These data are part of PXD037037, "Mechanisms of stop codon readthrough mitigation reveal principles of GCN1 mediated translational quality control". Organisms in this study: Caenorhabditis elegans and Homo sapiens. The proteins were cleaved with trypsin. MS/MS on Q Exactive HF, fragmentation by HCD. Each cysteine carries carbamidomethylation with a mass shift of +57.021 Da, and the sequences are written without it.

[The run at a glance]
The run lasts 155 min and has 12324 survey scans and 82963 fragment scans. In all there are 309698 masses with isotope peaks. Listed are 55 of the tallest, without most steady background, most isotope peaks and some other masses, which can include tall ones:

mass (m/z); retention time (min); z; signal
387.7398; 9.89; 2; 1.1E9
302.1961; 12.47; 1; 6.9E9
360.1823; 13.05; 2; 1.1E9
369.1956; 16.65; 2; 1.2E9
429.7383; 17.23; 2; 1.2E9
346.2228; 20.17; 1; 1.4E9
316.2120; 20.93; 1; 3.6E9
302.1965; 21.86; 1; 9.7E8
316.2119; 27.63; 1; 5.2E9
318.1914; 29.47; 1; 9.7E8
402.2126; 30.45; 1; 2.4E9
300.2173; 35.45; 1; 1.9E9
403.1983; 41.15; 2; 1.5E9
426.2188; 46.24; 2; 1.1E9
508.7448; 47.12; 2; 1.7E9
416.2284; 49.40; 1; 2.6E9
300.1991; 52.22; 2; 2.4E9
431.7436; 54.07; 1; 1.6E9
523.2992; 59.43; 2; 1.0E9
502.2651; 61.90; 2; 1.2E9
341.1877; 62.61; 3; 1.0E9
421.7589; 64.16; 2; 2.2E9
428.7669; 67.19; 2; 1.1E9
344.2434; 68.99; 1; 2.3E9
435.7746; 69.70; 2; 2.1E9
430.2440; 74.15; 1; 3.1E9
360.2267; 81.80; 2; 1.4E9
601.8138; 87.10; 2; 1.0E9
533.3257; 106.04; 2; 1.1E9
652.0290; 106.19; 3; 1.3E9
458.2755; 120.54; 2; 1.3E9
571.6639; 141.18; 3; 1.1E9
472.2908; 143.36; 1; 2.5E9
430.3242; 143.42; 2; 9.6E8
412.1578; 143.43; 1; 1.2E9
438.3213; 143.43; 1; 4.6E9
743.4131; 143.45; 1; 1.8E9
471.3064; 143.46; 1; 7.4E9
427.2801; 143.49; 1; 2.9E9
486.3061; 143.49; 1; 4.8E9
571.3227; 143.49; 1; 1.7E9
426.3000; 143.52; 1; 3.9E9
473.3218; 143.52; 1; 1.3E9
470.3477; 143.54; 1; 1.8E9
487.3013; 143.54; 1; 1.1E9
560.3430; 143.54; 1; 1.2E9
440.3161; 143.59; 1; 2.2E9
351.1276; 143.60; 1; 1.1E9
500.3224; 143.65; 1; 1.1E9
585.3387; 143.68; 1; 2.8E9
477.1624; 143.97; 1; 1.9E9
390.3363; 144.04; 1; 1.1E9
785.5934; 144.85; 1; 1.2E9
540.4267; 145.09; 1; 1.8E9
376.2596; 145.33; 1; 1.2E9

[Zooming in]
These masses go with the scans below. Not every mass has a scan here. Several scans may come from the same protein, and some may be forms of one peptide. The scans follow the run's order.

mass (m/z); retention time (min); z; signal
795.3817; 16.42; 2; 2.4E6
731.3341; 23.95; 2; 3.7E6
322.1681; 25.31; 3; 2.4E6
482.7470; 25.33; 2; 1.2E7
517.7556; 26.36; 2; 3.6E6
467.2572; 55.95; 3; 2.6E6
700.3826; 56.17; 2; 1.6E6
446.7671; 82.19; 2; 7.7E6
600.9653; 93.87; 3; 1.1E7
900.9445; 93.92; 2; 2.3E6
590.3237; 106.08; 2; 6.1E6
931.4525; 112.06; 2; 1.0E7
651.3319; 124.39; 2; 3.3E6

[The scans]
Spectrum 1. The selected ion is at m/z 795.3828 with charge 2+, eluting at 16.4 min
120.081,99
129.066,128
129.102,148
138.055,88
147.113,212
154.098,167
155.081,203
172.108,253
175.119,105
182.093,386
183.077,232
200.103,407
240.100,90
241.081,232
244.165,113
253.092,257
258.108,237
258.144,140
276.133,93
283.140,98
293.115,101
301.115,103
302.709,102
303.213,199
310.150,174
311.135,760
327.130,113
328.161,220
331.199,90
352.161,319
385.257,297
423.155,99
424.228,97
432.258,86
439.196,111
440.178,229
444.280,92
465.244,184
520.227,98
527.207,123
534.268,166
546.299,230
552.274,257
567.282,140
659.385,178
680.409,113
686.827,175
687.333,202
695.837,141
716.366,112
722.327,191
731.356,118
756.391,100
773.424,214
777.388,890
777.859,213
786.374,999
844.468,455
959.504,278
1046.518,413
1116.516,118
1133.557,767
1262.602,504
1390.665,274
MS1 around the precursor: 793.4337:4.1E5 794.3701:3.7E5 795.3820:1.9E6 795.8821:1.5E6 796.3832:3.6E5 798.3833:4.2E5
Sequence: QAQESSDANLNERK (very strong, 99%)
Fragment ions: 147.113 is y1, 303.213 is y2, 432.258 is y3, 546.299 is y4, 659.385 is y5, 773.424 is y6, 844.468 is y7, 959.504 is y8, 1046.518 is y9, 1133.557 is y10, 567.282 is y10²⁺, 1262.602 is y11, 1390.665 is y12, 695.837 is y12²⁺, 731.356 is y13²⁺, 200.103 is b2, 328.161 is b3, 722.327 is b13²⁺, 129.102 is y1-H2O, 756.391 is y6-NH3, 1116.516 is y10-NH3, 686.827 is y12-H2O²⁺, 182.093 is b2-H2O, 183.077 is b2-NH3, 310.150 is b3-H2O, 311.135 is b3-NH3, 439.196 is b4-H2O, 440.178 is b4-NH3, 527.207 is b5-NH3, 172.108 is a2, 786.374 is precursor-H2O²⁺, 240.100 is internal-QE-H2O, 258.108 is internal-QE, 301.115 is internal-DAN, 687.333 is y12-H2O²⁺ iso1

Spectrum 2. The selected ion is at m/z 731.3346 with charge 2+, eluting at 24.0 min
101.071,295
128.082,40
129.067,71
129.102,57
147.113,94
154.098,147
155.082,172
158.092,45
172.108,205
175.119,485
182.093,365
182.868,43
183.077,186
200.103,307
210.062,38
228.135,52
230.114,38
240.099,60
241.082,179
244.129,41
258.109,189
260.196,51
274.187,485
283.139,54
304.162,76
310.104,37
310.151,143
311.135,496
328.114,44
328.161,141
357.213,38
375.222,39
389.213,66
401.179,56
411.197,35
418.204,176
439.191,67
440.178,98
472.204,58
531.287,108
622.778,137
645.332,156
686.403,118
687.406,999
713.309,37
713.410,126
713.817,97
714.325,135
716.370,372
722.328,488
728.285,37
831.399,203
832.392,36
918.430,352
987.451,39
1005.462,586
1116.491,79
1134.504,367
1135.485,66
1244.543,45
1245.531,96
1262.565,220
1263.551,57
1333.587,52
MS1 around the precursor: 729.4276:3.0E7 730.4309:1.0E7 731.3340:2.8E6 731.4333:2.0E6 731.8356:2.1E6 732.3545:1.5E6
Against scan 1, this peptide measures about 128.10 Da lighter. Recurring here: scan 1's b2 and b3. Moved by the same mass: that scan's y2 to 175.119 (y1 here), y3 to 304.162 (y2 here), y4 to 418.204 (y3 here), y5 to 531.287 (y4 here), y6 to 645.332 (y5 here).
Sequence: QAQESSDANLNER (very strong, 99%)
Fragment ions: 175.119 is y1, 304.162 is y2, 418.204 is y3, 531.287 is y4, 645.332 is y5, 716.370 is y6, 831.399 is y7, 918.430 is y8, 1005.462 is y9, 1134.504 is y10, 1262.565 is y11, 200.103 is b2, 328.161 is b3, 158.092 is y1-NH3, 401.179 is y3-NH3, 987.451 is y9-H2O, 1116.491 is y10-H2O, 1244.543 is y11-H2O, 1245.531 is y11-NH3, 622.778 is y11-H2O²⁺, 182.093 is b2-H2O, 183.077 is b2-NH3, 310.151 is b3-H2O, 311.135 is b3-NH3, 439.191 is b4-H2O, 440.178 is b4-NH3, 728.285 is b7-H2O, 101.071 is a1, 172.108 is a2, 722.328 is precursor-H2O²⁺, 228.135 is internal-NL, 230.114 is internal-QE-CO, 240.099 is internal-QE-H2O, 258.109 is internal-QE

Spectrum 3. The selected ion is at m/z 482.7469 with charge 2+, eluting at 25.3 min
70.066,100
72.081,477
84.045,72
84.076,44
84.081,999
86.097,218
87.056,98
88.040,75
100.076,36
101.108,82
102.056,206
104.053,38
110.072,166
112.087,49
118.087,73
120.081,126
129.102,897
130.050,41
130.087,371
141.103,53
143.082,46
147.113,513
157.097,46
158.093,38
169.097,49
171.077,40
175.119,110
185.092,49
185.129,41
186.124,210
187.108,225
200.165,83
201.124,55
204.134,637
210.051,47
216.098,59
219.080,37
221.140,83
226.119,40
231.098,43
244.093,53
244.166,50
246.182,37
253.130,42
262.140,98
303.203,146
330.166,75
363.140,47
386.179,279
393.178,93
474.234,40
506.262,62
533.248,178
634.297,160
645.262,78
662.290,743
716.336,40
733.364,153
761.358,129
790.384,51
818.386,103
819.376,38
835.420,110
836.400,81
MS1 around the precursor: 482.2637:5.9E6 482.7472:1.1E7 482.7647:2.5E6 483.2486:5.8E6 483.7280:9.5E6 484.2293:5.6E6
Sequence: RNDFEVGK (very strong, 99%)
Fragment ions: 147.113 is y1, 204.134 is y2, 303.203 is y3, 386.179 is b3, 533.248 is b4, 662.290 is b5, 761.358 is b6, 818.386 is b7, 129.102 is y1-H2O, 130.087 is y1-NH3, 186.124 is y2-H2O, 187.108 is y2-NH3, 645.262 is b5-NH3, 634.297 is a5, 733.364 is a6, 790.384 is a7, 474.234 is precursor-NH3²⁺, 157.097 is internal-VG, 72.081 is immonium V, 84.045 is immonium E-H2O, 84.081 is immonium K-NH3, 87.056 is immonium N, 88.040 is immonium D, 101.108 is immonium K, 102.056 is immonium E, 112.087 is immonium R-NH3, 120.081 is immonium F

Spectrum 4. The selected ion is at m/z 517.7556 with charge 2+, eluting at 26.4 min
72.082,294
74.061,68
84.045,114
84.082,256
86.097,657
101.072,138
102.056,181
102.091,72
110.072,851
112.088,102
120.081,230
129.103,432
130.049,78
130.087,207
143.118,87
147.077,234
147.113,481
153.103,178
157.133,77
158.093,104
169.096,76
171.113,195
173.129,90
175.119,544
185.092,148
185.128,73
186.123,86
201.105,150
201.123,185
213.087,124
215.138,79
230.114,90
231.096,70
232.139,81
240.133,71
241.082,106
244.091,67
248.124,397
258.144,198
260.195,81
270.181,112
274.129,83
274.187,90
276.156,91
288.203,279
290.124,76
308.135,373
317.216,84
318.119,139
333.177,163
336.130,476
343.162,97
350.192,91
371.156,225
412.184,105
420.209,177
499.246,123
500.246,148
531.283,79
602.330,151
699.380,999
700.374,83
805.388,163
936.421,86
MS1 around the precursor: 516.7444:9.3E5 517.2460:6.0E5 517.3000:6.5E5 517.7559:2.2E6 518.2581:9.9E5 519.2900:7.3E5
Sequence: [Gln->pyro-Glu]-QSHPANELR (very strong, 99%)
Fragment ions: 175.119 is y1, 288.203 is y2, 531.283 is y4, 602.330 is y5, 699.380 is y6, 350.192 is y6²⁺, 336.130 is b3, 158.093 is y1-NH3, 318.119 is b3-H2O, 84.045 is a1, 308.135 is a3, 412.184 is internal-PANE, 86.097 is immonium L/I, 101.072 is immonium Q, 102.056 is immonium E, 110.072 is immonium H, 112.088 is immonium R-NH3

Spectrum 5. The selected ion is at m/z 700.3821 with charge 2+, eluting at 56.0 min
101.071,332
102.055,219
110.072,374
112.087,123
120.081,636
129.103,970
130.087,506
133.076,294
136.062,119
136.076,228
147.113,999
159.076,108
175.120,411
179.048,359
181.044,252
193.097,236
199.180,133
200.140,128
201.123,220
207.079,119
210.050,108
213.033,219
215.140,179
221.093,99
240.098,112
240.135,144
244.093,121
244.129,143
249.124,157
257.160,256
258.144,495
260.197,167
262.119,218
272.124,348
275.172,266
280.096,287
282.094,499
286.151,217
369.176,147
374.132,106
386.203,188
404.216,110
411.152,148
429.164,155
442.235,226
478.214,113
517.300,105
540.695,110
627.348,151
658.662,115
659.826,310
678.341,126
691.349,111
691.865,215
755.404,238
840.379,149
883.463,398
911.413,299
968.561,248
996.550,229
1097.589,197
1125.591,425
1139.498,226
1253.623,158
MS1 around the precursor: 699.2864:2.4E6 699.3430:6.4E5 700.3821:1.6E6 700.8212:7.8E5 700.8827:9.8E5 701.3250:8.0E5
Sequence: LDREIQQLEQK (very strong, 99%)
Fragment ions: 147.113 is y1, 275.172 is y2, 404.216 is y3, 517.300 is y4, 627.348 is b5, 755.404 is b6, 883.463 is b7, 442.235 is b7²⁺, 996.550 is b8, 1125.591 is b9, 129.103 is y1-H2O, 130.087 is y1-NH3, 257.160 is y2-H2O, 258.144 is y2-NH3, 386.203 is y3-H2O, 201.123 is a2, 1097.589 is a9, 691.865 is precursor-NH3²⁺, 101.071 is immonium Q, 102.055 is immonium E, 112.087 is immonium R-NH3
Probable second peptide in the scan: FNEVAAQYSEDK [z=2] - 262.119 is b2, 478.214 is y4, 840.379 is y7, 911.413 is y8, 1139.498 is b10

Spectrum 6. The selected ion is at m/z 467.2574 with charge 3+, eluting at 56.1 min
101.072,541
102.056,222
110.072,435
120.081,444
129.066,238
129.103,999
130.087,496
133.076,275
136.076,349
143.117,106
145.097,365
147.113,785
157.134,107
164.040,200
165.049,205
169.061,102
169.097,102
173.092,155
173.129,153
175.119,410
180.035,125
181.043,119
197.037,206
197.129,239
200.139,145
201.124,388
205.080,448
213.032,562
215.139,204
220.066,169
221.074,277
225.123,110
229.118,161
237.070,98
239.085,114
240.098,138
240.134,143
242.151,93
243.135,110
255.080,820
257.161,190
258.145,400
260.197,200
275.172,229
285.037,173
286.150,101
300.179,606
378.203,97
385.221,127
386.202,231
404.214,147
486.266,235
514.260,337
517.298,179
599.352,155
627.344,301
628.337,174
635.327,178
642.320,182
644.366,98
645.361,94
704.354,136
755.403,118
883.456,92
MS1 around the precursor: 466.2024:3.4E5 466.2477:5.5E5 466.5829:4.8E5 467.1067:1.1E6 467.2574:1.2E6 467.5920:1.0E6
Same neutral mass as scan 5, in a different charge state and at about the same time. Shared peaks include scan 5's b5, b6, b7, y1, y2, y3 and y4.
Sequence: LDREIQQLEQK (very strong, 99%)
Fragment ions: 147.113 is y1, 275.172 is y2, 404.214 is y3, 517.298 is y4, 645.361 is y5, 229.118 is b2, 385.221 is b3, 514.260 is b4, 627.344 is b5, 755.403 is b6, 378.203 is b6²⁺, 883.456 is b7, 129.103 is y1-H2O, 130.087 is y1-NH3, 257.161 is y2-H2O, 258.145 is y2-NH3, 386.202 is y3-H2O, 628.337 is y5-NH3, 635.327 is y10-NH3²⁺, 201.124 is a2, 486.266 is a4, 599.352 is a5, 101.072 is immonium Q, 102.056 is immonium E

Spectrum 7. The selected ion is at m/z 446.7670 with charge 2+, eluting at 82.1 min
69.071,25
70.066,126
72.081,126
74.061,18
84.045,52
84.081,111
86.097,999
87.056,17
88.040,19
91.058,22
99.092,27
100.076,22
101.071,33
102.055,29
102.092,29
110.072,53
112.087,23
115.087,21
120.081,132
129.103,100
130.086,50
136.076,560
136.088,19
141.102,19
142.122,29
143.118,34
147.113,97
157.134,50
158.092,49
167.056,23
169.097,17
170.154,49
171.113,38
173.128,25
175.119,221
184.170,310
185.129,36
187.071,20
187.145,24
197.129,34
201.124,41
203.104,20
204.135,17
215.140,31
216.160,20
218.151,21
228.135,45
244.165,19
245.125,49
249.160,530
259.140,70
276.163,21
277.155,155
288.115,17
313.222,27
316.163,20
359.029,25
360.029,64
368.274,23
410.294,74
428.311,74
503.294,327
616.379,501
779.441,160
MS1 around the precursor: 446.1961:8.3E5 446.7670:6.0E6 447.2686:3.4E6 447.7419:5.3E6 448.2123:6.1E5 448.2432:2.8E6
Sequence: IYLGGITR (moderate, 70%)
Fragment ions: 175.119 is y1, 276.163 is y2, 503.294 is y5, 616.379 is y6, 779.441 is y7, 277.155 is b2, 158.092 is y1-NH3, 249.160 is a2, 143.118 is internal-LG-CO, 171.113 is internal-LG, 187.145 is internal-IT-CO, 197.129 is internal-IT-H2O, 215.140 is internal-IT, 228.135 is internal-LGG, 74.061 is immonium T, 86.097 is immonium L/I, 112.087 is immonium R-NH3, 136.076 is immonium Y

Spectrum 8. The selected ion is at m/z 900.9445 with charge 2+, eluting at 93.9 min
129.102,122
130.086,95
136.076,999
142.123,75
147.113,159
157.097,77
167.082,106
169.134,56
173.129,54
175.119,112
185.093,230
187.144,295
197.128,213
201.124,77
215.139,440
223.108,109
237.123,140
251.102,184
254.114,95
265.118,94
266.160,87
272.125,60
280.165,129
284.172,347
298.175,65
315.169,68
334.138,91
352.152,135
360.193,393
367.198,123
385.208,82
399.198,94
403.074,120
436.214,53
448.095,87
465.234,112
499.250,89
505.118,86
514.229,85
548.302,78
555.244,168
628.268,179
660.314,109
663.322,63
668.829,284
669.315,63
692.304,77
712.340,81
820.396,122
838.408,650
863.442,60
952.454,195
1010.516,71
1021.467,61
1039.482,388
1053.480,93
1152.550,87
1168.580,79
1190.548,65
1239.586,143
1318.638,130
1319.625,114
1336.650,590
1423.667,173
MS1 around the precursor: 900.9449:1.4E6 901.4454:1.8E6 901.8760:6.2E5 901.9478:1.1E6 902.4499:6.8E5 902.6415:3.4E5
Sequence: ITYSPSLSNPLNDDHK (very strong, 99%)
Fragment ions: 147.113 is y1, 284.172 is y2, 399.198 is y3, 514.229 is y4, 628.268 is y5, 838.408 is y7, 952.454 is y8, 1039.482 is y9, 1239.586 is y11, 1336.650 is y12, 668.829 is y12²⁺, 1423.667 is y13, 712.340 is y13²⁺, 215.139 is b2, 465.234 is b4, 129.102 is y1-H2O, 130.086 is y1-NH3, 266.160 is y2-H2O, 820.396 is y7-H2O, 1021.467 is y9-H2O, 1318.638 is y12-H2O, 1319.625 is y12-NH3, 660.314 is y12-NH3²⁺, 197.128 is b2-H2O, 360.193 is b3-H2O, 187.144 is a2, 157.097 is internal-SP-CO, 167.082 is internal-SP-H2O, 173.129 is internal-SL-CO, 185.093 is internal-SP, 201.124 is internal-SL, 223.108 is internal-YS-CO, 237.123 is internal-TY-CO, 251.102 is internal-YS, 254.114 is internal-SPS-H2O, 265.118 is internal-TY, 272.125 is internal-SPS, 280.165 is internal-PSL-H2O, 298.175 is internal-PSL, 334.138 is internal-TYS-H2O, 352.152 is internal-TYS, 385.208 is internal-SPSL, 499.250 is internal-PSLSN, 555.244 is internal-PLNDD, 692.304 is internal-PLNDDH, 136.076 is immonium Y

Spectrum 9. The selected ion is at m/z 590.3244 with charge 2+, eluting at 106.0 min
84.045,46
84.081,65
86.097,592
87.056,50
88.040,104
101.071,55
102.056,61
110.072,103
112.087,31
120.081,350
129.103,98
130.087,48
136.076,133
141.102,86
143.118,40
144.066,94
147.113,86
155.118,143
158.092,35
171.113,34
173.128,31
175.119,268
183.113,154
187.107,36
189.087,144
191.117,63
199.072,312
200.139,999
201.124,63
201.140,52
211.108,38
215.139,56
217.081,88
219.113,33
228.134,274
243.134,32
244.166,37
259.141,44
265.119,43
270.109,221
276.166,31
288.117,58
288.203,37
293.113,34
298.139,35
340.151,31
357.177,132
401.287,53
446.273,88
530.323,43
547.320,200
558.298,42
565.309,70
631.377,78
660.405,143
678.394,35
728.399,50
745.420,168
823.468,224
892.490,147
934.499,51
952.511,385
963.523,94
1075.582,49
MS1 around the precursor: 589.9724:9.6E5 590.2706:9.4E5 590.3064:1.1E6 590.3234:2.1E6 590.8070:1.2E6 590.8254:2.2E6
Sequence: NIEYLTGLTR (very strong, 99%)
Fragment ions: 175.119 is y1, 276.166 is y2, 446.273 is y4, 547.320 is y5, 660.405 is y6, 823.468 is y7, 952.511 is y8, 228.134 is b2, 357.177 is b3, 158.092 is y1-NH3, 259.141 is y2-NH3, 934.499 is y8-H2O, 211.108 is b2-NH3, 340.151 is b3-NH3, 87.056 is a1, 200.139 is a2, 143.118 is internal-GL-CO, 171.113 is internal-GL, 215.139 is internal-LT, 243.134 is internal-IE, 265.119 is internal-EY-CO, 293.113 is internal-EY, 84.045 is immonium E-H2O, 86.097 is immonium L/I, 102.056 is immonium E, 112.087 is immonium R-NH3, 136.076 is immonium Y
Probable second peptide in the scan: DTAFNTELLR [z=2] - 217.081 is b2, 288.117 is b3, 288.203 is y2, 401.287 is y3, 631.377 is y5, 745.420 is y6, 892.490 is y7, 963.523 is y8

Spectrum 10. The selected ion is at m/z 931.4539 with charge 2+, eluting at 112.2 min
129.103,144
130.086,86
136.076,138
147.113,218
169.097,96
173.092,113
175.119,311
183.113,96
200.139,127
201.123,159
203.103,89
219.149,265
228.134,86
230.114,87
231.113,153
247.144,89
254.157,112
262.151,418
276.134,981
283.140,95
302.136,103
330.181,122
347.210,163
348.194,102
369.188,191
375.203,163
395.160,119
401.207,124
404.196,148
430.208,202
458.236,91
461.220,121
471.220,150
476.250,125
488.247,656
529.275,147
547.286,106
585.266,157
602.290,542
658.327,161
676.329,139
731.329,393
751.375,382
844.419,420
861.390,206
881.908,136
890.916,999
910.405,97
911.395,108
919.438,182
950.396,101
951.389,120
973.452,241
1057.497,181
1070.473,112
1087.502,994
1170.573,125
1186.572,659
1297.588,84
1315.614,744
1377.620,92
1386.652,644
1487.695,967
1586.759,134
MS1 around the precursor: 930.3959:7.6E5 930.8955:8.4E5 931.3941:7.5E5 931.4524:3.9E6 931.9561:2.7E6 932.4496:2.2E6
Sequence: GAFVTAEVNEIENPESR (very strong, 99%)
Fragment ions: 175.119 is y1, 262.151 is y2, 488.247 is y4, 602.290 is y5, 731.329 is y6, 844.419 is y7, 973.452 is y8, 1087.502 is y9, 1186.572 is y10, 1315.614 is y11, 1386.652 is y12, 1487.695 is y13, 1586.759 is y14, 276.134 is b3, 375.203 is b4, 476.250 is b5, 547.286 is b6, 676.329 is b7, 471.220 is y4-NH3, 585.266 is y5-NH3, 1070.473 is y9-NH3, 458.236 is b5-H2O, 529.275 is b6-H2O, 347.210 is a4, 173.092 is internal-TA, 183.113 is internal-VT-H2O, 201.123 is internal-VT, 219.149 is internal-FV-CO, 247.144 is internal-FV, 302.136 is internal-TAE, 330.181 is internal-FVT-H2O, 348.194 is internal-FVT

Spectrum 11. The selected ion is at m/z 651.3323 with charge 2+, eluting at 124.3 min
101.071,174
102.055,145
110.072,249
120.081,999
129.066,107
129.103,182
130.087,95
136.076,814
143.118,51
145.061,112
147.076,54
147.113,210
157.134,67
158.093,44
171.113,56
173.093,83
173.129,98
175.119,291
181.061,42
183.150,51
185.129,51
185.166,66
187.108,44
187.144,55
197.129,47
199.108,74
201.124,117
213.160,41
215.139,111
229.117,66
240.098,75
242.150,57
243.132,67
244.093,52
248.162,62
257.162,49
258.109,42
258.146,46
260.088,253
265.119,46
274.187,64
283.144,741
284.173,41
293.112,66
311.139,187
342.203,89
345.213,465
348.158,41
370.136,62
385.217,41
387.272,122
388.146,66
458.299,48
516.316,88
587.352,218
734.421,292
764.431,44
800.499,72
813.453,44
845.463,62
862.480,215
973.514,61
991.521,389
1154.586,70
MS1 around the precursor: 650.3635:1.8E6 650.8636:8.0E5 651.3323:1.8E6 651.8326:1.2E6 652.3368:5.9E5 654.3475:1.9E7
Sequence: FYEQFAEIVR (very strong, 99%)
Fragment ions: 175.119 is y1, 274.187 is y2, 387.272 is y3, 516.316 is y4, 587.352 is y5, 734.421 is y6, 862.480 is y7, 991.521 is y8, 1154.586 is y9, 311.139 is b2, 158.093 is y1-NH3, 257.162 is y2-NH3, 973.514 is y8-H2O, 283.144 is a2, 185.166 is internal-IV-CO, 213.160 is internal-IV, 215.139 is internal-EI-CO, 240.098 is internal-EQ-H2O, 243.132 is internal-EI, 258.109 is internal-EQ, 265.119 is internal-YE-CO, 293.112 is internal-YE, 342.203 is internal-EIV, 348.158 is internal-FAE, 101.071 is immonium Q, 102.055 is immonium E, 120.081 is immonium F, 136.076 is immonium Y

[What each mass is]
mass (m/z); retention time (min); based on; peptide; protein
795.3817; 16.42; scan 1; QAQESSDANLNERK; gtbp-1
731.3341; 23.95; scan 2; QAQESSDANLNER; gtbp-1
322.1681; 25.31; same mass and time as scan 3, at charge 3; RNDFEVGK; mup-4
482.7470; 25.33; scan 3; RNDFEVGK; mup-4
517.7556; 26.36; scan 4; [Gln->pyro-Glu]-QSHPANELR; gtbp-1
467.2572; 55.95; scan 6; LDREIQQLEQK; chmp-7
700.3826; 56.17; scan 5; LDREIQQLEQK; chmp-7
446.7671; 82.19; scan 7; IYLGGITR (uncertain); gtbp-1, if the peptide is right
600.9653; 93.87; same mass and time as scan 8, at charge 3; ITYSPSLSNPLNDDHK; mup-4
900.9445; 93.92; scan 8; ITYSPSLSNPLNDDHK; mup-4
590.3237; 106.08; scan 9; NIEYLTGLTR; mup-4
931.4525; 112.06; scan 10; GAFVTAEVNEIENPESR; mup-4
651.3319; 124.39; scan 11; FYEQFAEIVR; mup-4

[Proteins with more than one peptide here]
- Scans 1, 2 and 4: 3 peptides of Ras GTPase-activating protein-binding protein gtbp-1 (gtbp-1, Q21351). These scans cover residues 305-327 of its 473 residues. Scan 7 may belong here too.
- Scans 3, 8, 9, 10 and 11: 5 peptides of Transmembrane matrix receptor MUP-4 (mup-4, Q21281). These scans cover residues 507-516, 1419-1428, 1513-1528, 1549-1565 and 1603-1610 of its 2104 residues.